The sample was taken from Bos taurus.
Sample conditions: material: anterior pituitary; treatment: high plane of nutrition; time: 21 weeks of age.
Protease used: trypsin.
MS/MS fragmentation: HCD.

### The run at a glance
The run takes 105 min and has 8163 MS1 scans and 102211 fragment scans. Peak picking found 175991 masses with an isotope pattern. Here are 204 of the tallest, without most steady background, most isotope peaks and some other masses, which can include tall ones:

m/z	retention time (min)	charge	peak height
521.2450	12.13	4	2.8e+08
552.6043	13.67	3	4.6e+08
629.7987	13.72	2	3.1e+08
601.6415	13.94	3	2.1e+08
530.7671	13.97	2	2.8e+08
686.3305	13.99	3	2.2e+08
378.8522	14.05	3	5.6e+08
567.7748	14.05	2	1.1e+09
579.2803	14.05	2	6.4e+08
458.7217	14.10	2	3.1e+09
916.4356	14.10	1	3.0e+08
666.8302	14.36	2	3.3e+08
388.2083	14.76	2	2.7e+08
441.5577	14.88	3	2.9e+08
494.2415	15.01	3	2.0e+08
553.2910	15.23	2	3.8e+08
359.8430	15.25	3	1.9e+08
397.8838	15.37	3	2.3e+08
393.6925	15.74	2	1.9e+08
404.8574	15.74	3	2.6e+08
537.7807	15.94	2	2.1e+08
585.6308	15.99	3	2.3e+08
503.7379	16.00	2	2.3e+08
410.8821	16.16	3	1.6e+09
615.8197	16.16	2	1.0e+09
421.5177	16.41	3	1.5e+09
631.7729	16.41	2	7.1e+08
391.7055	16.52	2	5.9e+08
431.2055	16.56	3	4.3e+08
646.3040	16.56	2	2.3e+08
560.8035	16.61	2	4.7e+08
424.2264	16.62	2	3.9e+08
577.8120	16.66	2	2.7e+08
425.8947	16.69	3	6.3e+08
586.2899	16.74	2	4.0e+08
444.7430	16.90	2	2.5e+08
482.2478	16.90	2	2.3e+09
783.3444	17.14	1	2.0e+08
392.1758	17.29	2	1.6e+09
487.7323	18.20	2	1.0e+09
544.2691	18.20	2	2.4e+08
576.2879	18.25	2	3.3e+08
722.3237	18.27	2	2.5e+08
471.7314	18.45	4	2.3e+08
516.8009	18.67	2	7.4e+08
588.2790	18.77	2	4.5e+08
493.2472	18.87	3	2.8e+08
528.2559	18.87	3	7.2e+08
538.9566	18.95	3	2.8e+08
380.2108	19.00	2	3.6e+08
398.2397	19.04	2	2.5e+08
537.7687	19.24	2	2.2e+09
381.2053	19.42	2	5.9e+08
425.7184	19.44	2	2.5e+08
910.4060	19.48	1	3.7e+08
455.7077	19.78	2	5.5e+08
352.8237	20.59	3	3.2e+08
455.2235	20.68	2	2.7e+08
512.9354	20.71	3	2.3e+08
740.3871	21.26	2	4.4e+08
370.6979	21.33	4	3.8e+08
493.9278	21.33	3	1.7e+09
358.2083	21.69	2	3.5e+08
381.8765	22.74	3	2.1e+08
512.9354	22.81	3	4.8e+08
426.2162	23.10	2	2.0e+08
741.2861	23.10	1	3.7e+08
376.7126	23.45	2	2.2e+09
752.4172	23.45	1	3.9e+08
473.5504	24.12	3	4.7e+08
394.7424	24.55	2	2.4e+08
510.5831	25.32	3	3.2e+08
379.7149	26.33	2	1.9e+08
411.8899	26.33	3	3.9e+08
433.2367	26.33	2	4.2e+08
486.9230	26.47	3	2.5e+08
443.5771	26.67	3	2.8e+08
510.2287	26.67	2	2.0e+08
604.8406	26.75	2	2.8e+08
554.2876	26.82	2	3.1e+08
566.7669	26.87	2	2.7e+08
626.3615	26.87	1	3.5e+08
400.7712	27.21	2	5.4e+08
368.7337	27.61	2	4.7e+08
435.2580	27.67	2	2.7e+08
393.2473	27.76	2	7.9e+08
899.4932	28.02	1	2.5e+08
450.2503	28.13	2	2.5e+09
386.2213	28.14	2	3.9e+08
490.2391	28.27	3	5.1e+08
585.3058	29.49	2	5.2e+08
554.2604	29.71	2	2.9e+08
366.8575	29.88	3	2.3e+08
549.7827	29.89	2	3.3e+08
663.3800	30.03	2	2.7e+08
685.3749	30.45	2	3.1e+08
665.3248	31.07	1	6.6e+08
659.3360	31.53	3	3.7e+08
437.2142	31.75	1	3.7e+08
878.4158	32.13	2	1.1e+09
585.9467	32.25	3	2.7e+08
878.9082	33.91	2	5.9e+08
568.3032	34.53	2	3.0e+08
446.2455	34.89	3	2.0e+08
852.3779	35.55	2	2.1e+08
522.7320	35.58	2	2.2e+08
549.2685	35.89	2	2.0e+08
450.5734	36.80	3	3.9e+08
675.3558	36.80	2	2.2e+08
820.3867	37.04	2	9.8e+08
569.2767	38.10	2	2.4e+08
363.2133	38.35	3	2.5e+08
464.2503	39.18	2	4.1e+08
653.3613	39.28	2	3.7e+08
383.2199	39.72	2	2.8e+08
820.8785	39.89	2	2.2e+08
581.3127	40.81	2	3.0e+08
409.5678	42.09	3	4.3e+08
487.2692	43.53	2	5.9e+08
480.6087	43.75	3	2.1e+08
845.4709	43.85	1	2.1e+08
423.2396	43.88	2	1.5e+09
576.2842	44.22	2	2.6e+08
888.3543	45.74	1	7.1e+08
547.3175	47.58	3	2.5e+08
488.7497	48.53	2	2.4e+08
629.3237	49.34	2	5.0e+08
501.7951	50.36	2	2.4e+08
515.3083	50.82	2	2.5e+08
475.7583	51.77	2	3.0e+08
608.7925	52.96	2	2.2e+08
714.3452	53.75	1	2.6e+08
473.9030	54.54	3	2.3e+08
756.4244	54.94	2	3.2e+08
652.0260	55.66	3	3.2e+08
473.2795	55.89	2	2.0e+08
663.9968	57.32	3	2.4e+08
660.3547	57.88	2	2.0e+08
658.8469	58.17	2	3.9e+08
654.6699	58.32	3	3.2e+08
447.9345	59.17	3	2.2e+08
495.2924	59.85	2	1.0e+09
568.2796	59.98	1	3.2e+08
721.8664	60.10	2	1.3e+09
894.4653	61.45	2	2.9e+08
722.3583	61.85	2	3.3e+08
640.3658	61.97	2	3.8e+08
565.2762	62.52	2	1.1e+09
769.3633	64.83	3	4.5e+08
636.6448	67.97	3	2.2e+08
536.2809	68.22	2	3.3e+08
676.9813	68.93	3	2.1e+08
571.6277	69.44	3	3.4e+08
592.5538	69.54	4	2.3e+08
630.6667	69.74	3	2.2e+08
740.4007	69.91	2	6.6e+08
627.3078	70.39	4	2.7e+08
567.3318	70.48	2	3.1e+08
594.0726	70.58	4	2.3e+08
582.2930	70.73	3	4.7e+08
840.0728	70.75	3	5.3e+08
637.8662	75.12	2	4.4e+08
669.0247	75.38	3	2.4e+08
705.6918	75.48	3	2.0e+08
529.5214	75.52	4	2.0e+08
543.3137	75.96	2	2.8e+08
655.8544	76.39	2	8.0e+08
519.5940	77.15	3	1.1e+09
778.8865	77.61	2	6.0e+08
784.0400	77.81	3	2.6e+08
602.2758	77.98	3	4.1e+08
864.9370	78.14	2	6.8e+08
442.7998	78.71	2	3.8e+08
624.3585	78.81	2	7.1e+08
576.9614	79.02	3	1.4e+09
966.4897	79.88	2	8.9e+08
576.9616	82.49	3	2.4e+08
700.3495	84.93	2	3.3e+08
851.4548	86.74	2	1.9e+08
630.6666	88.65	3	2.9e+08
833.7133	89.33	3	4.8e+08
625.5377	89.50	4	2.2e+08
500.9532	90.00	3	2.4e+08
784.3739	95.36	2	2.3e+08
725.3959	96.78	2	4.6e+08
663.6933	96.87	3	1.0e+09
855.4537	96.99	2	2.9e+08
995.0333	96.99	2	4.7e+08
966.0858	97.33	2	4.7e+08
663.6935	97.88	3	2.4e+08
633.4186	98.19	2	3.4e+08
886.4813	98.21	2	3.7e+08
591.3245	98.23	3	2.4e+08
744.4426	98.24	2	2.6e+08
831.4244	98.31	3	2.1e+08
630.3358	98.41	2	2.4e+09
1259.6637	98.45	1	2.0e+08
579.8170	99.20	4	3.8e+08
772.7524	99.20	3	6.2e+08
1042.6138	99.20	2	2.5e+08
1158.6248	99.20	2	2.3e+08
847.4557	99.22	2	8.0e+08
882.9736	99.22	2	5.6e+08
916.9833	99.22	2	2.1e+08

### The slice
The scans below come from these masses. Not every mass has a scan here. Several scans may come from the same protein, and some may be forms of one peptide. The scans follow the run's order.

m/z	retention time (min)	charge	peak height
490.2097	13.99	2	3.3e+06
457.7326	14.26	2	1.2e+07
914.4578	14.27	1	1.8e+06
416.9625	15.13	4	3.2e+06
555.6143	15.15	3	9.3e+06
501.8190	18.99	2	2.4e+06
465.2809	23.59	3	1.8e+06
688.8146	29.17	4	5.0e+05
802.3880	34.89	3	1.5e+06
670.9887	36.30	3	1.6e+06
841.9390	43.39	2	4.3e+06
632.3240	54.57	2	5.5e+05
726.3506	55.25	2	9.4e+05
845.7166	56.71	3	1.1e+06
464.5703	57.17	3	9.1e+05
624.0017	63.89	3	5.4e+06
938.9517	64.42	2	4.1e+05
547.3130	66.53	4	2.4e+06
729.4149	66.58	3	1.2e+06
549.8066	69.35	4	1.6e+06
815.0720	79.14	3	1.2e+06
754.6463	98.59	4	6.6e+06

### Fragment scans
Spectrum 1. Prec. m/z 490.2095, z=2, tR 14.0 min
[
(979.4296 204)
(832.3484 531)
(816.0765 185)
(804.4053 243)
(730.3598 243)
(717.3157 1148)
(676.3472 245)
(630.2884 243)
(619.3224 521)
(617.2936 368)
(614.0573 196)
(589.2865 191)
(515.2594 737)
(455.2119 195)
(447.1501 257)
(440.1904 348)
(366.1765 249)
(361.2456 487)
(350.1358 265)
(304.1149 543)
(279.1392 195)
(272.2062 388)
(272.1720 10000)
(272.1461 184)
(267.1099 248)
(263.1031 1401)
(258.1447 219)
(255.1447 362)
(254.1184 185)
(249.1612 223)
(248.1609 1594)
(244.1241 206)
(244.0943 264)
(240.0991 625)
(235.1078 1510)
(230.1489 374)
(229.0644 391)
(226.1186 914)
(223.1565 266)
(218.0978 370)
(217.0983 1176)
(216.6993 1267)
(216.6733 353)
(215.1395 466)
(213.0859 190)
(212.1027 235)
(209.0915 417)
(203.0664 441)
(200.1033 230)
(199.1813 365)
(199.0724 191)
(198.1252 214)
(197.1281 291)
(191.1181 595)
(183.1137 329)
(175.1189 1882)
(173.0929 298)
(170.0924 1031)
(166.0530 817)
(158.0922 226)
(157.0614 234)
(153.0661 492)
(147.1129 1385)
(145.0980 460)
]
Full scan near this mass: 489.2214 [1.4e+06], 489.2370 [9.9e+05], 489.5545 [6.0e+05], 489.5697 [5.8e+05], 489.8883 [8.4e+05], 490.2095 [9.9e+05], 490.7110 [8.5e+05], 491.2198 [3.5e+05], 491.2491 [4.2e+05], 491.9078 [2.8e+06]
Candidate: FDSDAGDPR [0.99]
From: JSP.1 protein (JSP.1, A8E4N9)
Identified fragments:
158.0922 → y1-NH3+
175.1189 → y1+
203.0664 → internal DS
213.0859 → internal DP
235.1078 → a2+
244.0943 → internal DAG
255.1447 → y2-NH3+
263.1031 → b2+
272.1720 → y2+
350.1358 → b3+
447.1501 → b4-H2O+
515.2594 → y5+
630.2884 → y6+
717.3157 → y7+
832.3484 → y8+

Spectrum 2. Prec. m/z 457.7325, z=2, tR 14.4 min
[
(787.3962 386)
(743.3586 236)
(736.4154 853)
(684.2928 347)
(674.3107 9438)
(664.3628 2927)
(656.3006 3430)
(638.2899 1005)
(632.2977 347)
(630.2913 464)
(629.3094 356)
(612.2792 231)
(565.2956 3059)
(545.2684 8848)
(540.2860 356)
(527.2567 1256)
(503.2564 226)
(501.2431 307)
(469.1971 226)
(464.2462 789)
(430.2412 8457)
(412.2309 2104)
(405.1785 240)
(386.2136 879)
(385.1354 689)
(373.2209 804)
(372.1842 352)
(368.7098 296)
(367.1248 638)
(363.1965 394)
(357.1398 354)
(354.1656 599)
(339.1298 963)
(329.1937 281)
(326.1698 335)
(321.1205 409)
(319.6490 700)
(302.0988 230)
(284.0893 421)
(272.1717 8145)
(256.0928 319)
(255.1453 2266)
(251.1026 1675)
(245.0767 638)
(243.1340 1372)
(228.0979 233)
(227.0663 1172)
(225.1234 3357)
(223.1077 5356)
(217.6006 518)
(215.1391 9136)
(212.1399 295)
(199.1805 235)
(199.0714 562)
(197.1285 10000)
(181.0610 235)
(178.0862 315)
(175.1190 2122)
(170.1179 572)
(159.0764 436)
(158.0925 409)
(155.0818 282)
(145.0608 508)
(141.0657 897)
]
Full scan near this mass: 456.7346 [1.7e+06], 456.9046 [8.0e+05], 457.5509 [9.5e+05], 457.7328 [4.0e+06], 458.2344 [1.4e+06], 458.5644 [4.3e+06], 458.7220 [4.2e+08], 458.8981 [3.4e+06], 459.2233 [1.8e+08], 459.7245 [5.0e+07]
Candidate: SYVTTSTR [0.99]
From: Vimentin (VIM, P48616)
Identified fragments:
158.0925 → y1-NH3+
175.1190 → y1+
223.1077 → a2+
251.1026 → b2+
363.1965 → y3+
464.2462 → y4+
565.2956 → y5+
664.3628 → y6+
Probable second peptide in the scan: ELEDGTPR (2+), giving b2+ 243.1340, y2+ 272.1717, y3+ 373.2209, y4+ 430.2412, y5+ 545.2684, y6+ 674.3107, y7+ 787.3962

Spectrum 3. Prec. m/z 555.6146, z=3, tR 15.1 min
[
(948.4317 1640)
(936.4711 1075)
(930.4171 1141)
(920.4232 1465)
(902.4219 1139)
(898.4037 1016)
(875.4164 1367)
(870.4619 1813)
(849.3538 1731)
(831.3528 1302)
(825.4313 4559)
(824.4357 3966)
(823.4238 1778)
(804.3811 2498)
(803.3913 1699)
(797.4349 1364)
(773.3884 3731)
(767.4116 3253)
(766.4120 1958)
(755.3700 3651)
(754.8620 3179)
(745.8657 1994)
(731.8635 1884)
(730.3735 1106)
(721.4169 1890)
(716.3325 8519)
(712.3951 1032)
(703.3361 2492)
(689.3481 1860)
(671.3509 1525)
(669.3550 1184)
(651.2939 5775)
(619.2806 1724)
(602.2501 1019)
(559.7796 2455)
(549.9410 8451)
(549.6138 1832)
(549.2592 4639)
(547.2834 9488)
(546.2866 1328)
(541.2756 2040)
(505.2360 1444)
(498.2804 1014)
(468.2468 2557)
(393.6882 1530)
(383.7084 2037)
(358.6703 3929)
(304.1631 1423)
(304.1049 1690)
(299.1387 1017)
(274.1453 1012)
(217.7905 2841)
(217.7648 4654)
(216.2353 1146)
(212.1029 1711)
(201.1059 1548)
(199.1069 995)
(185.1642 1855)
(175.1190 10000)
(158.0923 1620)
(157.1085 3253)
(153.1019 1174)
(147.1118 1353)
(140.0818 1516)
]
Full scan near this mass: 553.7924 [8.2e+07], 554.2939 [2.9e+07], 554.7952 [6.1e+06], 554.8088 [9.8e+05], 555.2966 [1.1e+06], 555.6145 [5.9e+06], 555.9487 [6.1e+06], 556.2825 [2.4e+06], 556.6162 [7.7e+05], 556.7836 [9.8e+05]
Candidate: RMFGGPGTASRPSSTR [0.99]
From: Vimentin (VIM, P48616)
Identified fragments:
157.1085 → y1-H2O+
158.0923 → y1-NH3+
175.1190 → y1+
212.1029 → internal GGP
274.1453 → y5++
393.6882 → b8-H2O++
547.2834 → y5+
549.2592 → b5+
549.6138 → prec-H2O+++
549.9410 → prec-NH3+++
559.7796 → b11++
689.3481 → y14++
703.3361 → b7+
745.8657 → b15++
754.8620 → y15++
755.3700 → y15++ isotope
773.3884 → y7-NH3+
804.3811 → b8+
875.4164 → b9+

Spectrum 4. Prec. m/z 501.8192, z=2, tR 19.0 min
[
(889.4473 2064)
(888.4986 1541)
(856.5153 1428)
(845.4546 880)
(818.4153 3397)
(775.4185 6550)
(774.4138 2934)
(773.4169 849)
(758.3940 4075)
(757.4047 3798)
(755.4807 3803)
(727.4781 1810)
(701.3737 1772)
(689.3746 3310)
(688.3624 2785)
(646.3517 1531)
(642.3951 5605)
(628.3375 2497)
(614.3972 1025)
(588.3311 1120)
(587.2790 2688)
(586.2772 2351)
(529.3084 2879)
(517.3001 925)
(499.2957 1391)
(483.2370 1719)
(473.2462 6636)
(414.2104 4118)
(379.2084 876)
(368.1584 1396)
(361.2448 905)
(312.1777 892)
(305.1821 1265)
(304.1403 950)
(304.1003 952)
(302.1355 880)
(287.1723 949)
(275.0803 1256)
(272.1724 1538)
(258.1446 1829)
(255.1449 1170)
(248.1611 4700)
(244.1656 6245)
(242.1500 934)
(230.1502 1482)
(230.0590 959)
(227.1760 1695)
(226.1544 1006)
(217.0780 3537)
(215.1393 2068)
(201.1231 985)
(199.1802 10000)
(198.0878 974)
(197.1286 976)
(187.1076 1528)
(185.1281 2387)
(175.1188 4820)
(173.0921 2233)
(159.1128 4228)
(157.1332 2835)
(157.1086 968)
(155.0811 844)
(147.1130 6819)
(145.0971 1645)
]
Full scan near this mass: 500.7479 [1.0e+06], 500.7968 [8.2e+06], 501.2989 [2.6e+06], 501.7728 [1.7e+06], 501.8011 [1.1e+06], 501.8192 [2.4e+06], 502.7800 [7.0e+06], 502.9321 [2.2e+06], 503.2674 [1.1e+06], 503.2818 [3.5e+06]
Candidate: RSSVVIITK [0.99]
From: Phosphopantothenate--cysteine ligase (PPCS, A0A3S5ZP75)
Identified fragments:
147.1130 → y1+
230.1502 → y2-H2O+
248.1611 → y2+
361.2448 → y3+
529.3084 → b5+
614.3972 → a6+
642.3951 → b6+
727.4781 → a7+
755.4807 → b7+

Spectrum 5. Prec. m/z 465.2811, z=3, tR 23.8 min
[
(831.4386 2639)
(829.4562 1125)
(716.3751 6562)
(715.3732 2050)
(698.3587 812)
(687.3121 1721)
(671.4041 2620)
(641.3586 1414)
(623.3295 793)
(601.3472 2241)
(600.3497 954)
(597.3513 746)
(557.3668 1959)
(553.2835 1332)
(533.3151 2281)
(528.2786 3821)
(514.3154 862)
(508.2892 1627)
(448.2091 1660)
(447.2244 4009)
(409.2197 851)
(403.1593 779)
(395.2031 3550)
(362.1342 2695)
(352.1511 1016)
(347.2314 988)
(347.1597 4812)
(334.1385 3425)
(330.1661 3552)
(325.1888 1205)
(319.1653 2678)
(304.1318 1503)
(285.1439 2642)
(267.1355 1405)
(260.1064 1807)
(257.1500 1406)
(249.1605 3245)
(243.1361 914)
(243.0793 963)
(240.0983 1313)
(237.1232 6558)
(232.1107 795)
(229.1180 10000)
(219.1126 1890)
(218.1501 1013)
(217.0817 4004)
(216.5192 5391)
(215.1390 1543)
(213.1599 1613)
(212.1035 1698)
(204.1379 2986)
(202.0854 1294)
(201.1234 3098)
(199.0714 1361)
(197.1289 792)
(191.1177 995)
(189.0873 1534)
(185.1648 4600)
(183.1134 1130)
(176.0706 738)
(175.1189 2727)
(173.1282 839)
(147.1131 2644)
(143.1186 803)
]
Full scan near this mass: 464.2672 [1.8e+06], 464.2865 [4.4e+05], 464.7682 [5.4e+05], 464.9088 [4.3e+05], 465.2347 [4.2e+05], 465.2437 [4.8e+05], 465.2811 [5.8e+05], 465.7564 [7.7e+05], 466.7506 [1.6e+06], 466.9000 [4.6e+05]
Candidate: no confident match

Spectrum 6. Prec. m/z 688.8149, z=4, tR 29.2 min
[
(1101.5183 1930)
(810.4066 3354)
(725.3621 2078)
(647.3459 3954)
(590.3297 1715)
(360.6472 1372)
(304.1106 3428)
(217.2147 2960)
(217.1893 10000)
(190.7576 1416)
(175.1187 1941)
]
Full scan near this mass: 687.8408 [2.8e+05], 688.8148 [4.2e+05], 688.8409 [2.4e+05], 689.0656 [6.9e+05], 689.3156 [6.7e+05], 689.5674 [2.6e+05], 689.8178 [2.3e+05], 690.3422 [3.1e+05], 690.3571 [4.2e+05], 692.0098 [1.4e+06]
Candidate: GSFKPAHMC(cam)APNSHEQYYGSSGALR [0.90]
From: Inhibitor of carbonic anhydrase (INHCA, A0A3Q1MUV9)
Identified fragments:
175.1187 → y1+
590.3297 → y6+
647.3459 → y7+
725.3621 → b7+
810.4066 → y8+
1101.5183 → y10+

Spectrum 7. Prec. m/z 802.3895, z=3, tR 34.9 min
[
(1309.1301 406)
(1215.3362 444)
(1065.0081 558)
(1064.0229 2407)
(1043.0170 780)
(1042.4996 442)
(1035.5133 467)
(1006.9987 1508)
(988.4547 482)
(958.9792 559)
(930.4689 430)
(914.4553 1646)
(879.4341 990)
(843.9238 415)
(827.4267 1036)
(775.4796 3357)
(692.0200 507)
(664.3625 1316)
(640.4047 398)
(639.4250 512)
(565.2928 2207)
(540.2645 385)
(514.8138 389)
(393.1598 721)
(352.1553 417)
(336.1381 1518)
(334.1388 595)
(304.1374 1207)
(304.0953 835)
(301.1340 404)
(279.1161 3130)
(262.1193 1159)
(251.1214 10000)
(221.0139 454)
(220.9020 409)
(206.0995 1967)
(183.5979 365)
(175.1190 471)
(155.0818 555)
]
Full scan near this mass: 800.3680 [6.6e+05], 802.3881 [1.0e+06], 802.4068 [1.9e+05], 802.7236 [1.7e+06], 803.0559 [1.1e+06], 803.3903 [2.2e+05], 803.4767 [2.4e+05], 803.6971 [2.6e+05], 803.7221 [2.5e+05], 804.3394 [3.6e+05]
Candidate: MFGGPGTASRPSSTR(cit)SYVTTSTR [0.35] or none of these [0.65]
From: Vimentin (VIM, P48616), if the peptide is right
Identified fragments:
155.0818 → internal GP
175.1190 → y1+
251.1214 → a2+
262.1193 → internal FGG
279.1161 → b2+
336.1381 → b3+
393.1598 → b4+
565.2928 → y5+
664.3625 → y6+
827.4267 → y7+
843.9238 → y15++
879.4341 → y16++
914.4553 → y8+
1006.9987 → y19++
1035.5133 → y20++
1064.0229 → y21++

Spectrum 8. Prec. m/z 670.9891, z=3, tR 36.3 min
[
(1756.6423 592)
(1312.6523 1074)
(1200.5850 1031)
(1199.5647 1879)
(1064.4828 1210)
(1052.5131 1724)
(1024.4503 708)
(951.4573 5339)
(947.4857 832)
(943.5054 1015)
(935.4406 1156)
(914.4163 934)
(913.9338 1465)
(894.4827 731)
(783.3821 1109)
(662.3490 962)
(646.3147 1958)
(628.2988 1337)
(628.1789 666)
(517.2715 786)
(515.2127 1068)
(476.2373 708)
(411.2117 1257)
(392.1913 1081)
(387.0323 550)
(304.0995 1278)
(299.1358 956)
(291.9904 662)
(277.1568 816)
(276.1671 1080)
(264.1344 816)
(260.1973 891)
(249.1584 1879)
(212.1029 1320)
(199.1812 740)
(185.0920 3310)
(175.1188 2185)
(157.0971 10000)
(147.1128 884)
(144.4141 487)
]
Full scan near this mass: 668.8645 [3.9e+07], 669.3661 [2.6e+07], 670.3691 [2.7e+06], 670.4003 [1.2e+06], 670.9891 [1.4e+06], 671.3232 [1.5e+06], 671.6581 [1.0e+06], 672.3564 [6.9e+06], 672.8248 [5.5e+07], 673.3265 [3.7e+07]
Candidate: SPPNSSEIFTPAHEENVR [0.99]
From: MAPK regulated corepressor interacting protein 1 (MCRIP1, A0A3Q1N7Q8)
Identified fragments:
157.0971 → a2+
175.1188 → y1+
185.0920 → b2+
212.1029 → internal PN
264.1344 → b3-H2O+
299.1358 → internal PNS
392.1913 → y6++
476.2373 → y8++
515.2127 → internal PNSSE
517.2715 → y4+
628.2988 → y5-H2O+
646.3147 → y5+
783.3821 → y6+
913.9338 → y16++
951.4573 → y8+
1052.5131 → y9+
1199.5647 → y10+
1312.6523 → y11+

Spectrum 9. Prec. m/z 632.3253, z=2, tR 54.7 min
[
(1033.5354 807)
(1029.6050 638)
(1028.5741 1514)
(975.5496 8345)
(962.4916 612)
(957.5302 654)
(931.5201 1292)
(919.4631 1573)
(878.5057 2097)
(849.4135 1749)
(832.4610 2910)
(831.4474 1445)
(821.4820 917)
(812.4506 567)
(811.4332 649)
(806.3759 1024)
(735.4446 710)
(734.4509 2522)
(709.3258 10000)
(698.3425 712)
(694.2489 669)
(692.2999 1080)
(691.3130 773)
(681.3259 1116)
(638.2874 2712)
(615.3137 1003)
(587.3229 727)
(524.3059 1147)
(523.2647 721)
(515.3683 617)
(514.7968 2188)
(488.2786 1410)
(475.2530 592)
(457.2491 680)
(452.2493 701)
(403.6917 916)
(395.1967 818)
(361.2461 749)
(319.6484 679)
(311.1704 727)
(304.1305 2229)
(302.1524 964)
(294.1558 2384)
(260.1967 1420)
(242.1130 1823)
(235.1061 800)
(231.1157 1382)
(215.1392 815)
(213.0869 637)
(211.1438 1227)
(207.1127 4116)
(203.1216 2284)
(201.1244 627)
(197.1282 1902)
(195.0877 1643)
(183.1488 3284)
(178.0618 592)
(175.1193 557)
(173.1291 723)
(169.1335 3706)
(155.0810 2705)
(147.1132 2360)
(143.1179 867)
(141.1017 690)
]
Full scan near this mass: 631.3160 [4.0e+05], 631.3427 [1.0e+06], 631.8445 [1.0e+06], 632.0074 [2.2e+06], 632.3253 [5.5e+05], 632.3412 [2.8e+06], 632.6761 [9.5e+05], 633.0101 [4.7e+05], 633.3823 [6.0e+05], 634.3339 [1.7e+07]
Candidate: MVAISC(cam)AGDVLK [0.90]
From: Proteasome adapter and scaffold protein ECM29 (ECPAS, A0A3Q1MHX1)
Identified fragments:
147.1132 → y1+
203.1216 → a2+
231.1157 → b2+
260.1967 → y2+
302.1524 → b3+
849.4135 → y8+
962.4916 → y9+
1033.5354 → y10+

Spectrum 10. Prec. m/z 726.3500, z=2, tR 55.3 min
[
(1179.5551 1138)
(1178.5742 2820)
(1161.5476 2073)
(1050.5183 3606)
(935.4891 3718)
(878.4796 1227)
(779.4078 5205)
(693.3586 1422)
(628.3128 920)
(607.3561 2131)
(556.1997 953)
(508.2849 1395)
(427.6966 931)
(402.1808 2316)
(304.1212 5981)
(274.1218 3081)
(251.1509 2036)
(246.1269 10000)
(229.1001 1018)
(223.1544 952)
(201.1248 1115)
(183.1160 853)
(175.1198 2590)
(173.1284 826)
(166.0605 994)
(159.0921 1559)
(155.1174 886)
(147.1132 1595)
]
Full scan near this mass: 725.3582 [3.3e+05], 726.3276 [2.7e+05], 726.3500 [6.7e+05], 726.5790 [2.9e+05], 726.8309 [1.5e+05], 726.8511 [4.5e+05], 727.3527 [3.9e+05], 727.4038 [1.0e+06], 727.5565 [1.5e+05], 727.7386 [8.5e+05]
Candidate: C(cam)LQDGVGDVSFVR [0.99]
From: Inhibitor of carbonic anhydrase (INHCA, A0A3Q1MUV9)
Identified fragments:
175.1198 → y1+
246.1269 → a2+
274.1218 → b2+
402.1808 → b3+
508.2849 → y4+
607.3561 → y5+
779.4078 → y7+
878.4796 → y8+
935.4891 → y9+
1050.5183 → y10+
1161.5476 → y11-NH3+
1178.5742 → y11+

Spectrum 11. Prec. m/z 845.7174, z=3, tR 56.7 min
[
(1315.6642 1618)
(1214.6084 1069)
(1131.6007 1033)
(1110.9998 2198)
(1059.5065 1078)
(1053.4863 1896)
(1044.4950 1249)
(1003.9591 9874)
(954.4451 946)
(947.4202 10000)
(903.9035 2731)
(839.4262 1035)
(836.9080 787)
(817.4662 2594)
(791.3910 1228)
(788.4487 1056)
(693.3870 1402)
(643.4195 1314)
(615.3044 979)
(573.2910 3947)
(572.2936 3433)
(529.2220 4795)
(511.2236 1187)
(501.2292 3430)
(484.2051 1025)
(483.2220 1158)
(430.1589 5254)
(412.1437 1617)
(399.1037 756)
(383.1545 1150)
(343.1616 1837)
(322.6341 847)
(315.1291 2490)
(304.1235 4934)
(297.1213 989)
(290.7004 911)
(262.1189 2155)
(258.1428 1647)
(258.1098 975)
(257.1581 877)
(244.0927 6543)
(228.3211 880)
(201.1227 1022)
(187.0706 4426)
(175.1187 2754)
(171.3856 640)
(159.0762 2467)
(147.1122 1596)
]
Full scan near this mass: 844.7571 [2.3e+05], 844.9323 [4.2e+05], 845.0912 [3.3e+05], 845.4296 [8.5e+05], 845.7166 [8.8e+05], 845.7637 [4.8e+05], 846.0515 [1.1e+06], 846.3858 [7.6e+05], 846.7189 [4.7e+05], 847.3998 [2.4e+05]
Candidate: GEQDVISDGEQVLEC(cam)SQEGSGRR [0.90]
From: ATP-dependent (S)-NAD(P)H-hydrate dehydratase (NAXD, E1BNQ4)
Identified fragments:
159.0762 → a2+
175.1187 → y1+
187.0706 → b2+
201.1227 → internal IS
244.0927 → internal QD
258.1098 → internal EQ
297.1213 → b3-H2O+
315.1291 → b3+
343.1616 → internal QDV
412.1437 → b4-H2O+
430.1589 → b4+
501.2292 → a5+
529.2220 → b5+
903.9035 → y16++
947.4202 → y17++
1003.9591 → y18++
1044.4950 → y19-H2O++
1053.4863 → y19++
1110.9998 → y20++

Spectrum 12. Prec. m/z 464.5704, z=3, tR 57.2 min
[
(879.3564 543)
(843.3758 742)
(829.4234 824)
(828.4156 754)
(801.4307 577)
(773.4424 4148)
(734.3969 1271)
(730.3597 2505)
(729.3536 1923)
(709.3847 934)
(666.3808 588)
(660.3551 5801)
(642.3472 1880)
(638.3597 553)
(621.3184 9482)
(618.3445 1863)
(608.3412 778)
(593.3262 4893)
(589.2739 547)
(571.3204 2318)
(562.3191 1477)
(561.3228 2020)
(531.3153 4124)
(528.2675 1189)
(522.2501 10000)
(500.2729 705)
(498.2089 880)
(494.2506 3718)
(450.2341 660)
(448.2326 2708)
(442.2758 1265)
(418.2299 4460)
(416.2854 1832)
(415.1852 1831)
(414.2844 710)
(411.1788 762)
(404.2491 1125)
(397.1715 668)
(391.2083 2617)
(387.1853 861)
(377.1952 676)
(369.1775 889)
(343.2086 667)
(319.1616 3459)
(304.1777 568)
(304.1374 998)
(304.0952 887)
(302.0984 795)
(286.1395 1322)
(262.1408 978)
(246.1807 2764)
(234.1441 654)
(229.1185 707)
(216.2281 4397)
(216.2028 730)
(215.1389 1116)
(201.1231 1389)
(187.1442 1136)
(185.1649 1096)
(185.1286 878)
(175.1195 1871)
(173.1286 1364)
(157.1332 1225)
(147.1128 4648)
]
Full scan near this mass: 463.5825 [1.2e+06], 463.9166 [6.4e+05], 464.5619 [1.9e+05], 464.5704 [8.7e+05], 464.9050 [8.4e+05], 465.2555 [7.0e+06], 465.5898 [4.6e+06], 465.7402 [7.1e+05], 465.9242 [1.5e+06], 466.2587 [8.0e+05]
Candidate: SWHSIYSLVGDK [0.99]
From: Threonine synthase like 1 (THNSL1, A0AAA9T2U9)
Identified fragments:
147.1128 → y1+
262.1408 → y2+
319.1616 → y3+
391.2083 → y7++
411.1788 → b3+
418.2299 → y4+
498.2089 → b4+
528.2675 → b9-H2O++
531.3153 → y5+
618.3445 → y6+
843.3758 → b7-H2O+
Probable second peptide in the scan: RVSVELTNSLFK (3+), giving b3+ 343.2086, b4+ 442.2758, b5+ 571.3204, y5+ 608.3412, y6+ 709.3847

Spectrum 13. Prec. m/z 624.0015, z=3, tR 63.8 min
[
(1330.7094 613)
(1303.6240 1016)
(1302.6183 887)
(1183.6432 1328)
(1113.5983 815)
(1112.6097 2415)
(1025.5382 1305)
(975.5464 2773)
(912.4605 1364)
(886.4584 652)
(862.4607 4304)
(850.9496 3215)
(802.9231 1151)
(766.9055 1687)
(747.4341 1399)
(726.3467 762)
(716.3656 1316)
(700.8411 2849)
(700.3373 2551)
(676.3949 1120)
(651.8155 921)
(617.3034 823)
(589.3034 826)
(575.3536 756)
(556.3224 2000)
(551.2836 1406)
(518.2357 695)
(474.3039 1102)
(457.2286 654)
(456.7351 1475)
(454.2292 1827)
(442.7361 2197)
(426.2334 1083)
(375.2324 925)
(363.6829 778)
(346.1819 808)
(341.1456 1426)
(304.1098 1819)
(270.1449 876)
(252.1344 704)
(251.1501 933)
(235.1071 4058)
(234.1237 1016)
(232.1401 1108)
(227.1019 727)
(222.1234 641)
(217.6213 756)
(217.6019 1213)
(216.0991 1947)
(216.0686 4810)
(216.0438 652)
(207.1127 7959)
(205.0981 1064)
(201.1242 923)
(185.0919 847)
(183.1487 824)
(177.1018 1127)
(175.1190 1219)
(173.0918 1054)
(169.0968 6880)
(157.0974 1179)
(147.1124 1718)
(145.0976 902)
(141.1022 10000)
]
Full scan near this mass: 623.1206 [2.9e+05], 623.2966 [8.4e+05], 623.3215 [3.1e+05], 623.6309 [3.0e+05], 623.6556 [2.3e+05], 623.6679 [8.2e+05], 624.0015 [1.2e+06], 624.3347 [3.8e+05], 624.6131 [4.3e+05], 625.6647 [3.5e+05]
Candidate: no peptide assigned

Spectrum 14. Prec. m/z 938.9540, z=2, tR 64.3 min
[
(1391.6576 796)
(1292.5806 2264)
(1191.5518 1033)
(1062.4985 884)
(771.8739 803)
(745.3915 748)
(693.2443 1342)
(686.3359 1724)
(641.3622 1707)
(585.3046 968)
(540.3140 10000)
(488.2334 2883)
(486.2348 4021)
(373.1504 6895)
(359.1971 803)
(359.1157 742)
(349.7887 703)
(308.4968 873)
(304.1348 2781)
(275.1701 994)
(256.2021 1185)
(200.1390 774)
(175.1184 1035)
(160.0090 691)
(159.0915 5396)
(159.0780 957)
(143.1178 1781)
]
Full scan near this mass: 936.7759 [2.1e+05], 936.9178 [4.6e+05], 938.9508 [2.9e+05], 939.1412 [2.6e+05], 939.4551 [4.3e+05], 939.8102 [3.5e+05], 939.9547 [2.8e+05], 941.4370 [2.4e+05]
Candidate: DAWLVTEEEYTPPAGAK [0.99]
From: Proteasome adapter and scaffold protein ECM29 (ECPAS, A0A3Q1MHX1)
Identified fragments:
159.0780 → a2+
159.0915 → imm W
200.1390 → y2-H2O+
275.1701 → y3+
373.1504 → b3+
486.2348 → b4+
540.3140 → y6+
585.3046 → b5+
641.3622 → y7+
1062.4985 → y10+
1191.5518 → y11+
1292.5806 → y12+
1391.6576 → y13+

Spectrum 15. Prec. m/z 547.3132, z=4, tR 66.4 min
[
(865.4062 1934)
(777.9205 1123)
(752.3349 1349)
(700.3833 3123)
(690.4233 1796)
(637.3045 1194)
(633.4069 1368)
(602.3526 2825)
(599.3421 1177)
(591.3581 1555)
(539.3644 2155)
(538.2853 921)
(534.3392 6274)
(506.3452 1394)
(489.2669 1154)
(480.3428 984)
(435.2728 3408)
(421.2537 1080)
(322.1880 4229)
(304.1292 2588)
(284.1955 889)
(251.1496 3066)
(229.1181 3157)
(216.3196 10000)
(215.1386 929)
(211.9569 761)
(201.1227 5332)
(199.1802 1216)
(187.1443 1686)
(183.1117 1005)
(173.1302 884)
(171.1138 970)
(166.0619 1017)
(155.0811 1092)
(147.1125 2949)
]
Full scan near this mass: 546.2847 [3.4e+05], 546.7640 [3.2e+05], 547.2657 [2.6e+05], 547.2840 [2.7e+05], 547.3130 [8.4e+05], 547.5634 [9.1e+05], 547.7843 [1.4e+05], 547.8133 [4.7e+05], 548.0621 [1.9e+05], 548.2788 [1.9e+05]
Candidate: LHALVVGPGLGRDDALLENVK [0.99]
From: ATP-dependent (S)-NAD(P)H-hydrate dehydratase (NAXD, E1BNQ4)
Identified fragments:
147.1125 → y1+
251.1496 → b2+
284.1955 → internal ALV
322.1880 → b3+
421.2537 → internal HALV
435.2728 → b4+
489.2669 → y4+
506.3452 → a5+
534.3392 → b5+
602.3526 → y5+
633.4069 → b6+
690.4233 → b7+
700.3833 → y13++

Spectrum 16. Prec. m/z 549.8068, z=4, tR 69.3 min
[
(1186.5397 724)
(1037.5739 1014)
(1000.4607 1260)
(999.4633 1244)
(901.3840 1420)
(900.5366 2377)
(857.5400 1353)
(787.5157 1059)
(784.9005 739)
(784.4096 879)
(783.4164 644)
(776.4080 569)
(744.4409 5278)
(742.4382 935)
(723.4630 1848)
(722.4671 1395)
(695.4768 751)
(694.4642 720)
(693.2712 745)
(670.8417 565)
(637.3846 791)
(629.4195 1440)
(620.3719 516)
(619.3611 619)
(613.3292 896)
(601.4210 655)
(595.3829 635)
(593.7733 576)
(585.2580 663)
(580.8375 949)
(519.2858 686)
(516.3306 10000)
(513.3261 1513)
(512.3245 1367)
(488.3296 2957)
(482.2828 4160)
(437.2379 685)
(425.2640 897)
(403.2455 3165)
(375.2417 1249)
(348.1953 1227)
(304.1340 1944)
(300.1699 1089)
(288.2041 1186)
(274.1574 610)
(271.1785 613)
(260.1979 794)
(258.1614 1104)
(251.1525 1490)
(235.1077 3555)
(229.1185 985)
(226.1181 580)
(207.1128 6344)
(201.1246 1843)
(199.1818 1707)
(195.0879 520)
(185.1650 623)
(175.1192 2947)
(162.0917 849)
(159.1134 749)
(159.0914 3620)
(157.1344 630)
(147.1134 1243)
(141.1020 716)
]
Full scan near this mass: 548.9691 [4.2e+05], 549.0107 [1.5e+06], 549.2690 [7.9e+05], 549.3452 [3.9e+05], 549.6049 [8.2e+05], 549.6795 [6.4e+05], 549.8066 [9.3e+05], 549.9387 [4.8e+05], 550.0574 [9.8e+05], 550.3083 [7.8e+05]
Candidate: RVFLIDLNSTHGTFLGHIR [0.99]
From: Nuclear inhibitor of protein phosphatase 1 (PPP1R8, Q28147)
Identified fragments:
175.1192 → y1+
271.1785 → y2-NH3+
288.2041 → y2+
403.2455 → b3+
425.2640 → y3+
482.2828 → y4+
516.3306 → b4+
519.2858 → y9++
601.4210 → a5+
613.3292 → y11++
629.4195 → b5+
742.4382 → y6+
744.4409 → b6+
784.4096 → y14++
857.5400 → b7+
1037.5739 → y9+

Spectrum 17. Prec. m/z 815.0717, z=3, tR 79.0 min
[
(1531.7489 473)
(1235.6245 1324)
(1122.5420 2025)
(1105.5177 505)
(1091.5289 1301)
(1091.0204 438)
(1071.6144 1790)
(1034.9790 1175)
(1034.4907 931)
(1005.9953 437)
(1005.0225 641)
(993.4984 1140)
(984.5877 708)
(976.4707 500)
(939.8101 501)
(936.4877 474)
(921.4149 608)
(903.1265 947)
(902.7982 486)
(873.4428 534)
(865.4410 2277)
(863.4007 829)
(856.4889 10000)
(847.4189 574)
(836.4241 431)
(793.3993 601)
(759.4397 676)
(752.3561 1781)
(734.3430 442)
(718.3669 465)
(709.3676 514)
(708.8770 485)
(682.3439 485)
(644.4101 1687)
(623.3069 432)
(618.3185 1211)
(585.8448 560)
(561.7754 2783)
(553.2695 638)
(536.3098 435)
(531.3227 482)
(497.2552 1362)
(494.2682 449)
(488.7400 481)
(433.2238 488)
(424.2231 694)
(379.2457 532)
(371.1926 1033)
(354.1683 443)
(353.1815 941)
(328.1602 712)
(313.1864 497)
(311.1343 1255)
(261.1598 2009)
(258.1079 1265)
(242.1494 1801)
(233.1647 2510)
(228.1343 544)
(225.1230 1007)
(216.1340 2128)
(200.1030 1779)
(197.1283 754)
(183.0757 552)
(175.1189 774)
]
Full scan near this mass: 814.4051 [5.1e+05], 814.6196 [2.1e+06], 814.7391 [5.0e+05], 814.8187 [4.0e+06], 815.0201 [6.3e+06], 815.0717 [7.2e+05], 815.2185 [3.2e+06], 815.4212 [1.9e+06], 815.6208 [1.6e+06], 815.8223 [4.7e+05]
Candidate: KLHDEEIQELQAQIQEQHVQ [0.80] or none of these [0.20]
From: Vimentin (VIM, P48616), if the peptide is right
Identified fragments:
228.1343 → y2-H2O+
313.1864 → internal LQA
328.1602 → internal QAQ
353.1815 → internal EIQ-H2O
371.1926 → internal EIQ
379.2457 → b3+
424.2231 → b7-H2O++
433.2238 → b7++
488.7400 → b8-NH3++
494.2682 → b4+
497.2552 → b8++
561.7754 → b9++
618.3185 → b10++
623.3069 → b5+
682.3439 → b11++
734.3430 → b6-H2O+
752.3561 → b6+
847.4189 → b7-H2O+
865.4410 → b7+
976.4707 → b8-NH3+
993.4984 → b8+
1091.0204 → b18-NH3++
1105.5177 → b9-NH3+
1122.5420 → b9+
1235.6245 → b10+

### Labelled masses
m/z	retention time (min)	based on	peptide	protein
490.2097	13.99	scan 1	FDSDAGDPR	JSP.1
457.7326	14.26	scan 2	SYVTTSTR	VIM
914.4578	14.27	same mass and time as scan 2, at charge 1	SYVTTSTR	VIM
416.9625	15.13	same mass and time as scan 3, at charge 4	RMFGGPGTASRPSSTR	VIM
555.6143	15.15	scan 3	RMFGGPGTASRPSSTR	VIM
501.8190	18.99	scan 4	RSSVVIITK	PPCS
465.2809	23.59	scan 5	not assigned	-
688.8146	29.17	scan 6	GSFKPAHMC(cam)APNSHEQYYGSSGALR	INHCA
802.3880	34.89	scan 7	MFGGPGTASRPSSTR(cit)SYVTTSTR (only a guess)	VIM, if the peptide is right
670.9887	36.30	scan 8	SPPNSSEIFTPAHEENVR	MCRIP1
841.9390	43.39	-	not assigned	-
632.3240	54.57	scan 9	MVAISC(cam)AGDVLK	ECPAS
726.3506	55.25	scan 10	C(cam)LQDGVGDVSFVR	INHCA
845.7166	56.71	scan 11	GEQDVISDGEQVLEC(cam)SQEGSGRR	NAXD
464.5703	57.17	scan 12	SWHSIYSLVGDK	THNSL1
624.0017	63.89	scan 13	not assigned	-
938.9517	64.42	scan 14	DAWLVTEEEYTPPAGAK	ECPAS
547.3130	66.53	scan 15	LHALVVGPGLGRDDALLENVK	NAXD
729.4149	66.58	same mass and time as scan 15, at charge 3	LHALVVGPGLGRDDALLENVK	NAXD
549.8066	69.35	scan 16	RVFLIDLNSTHGTFLGHIR	PPP1R8
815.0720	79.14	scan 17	KLHDEEIQELQAQIQEQHVQ (uncertain)	VIM, if the peptide is right
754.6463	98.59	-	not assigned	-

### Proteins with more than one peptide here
- Scans 2 and 3: 2 peptides of Vimentin (VIM, P48616). These scans cover residues 13-36 of its 466 residues. Scans 7 and 17 may belong here too.
- Scans 6 and 10: 2 peptides of Inhibitor of carbonic anhydrase (INHCA, A0A3Q1MUV9). These scans cover residues 213-225 and 528-552 of its 708 residues.
- Scans 9 and 14: 2 peptides of Proteasome adapter and scaffold protein ECM29 (ECPAS, A0A3Q1MHX1). These scans cover residues 933-949 and 1648-1659 of its 1860 residues.
- Scans 11 and 15: 2 peptides of ATP-dependent (S)-NAD(P)H-hydrate dehydratase (NAXD, E1BNQ4). These scans cover residues 127-147 and 229-251 of its 329 residues.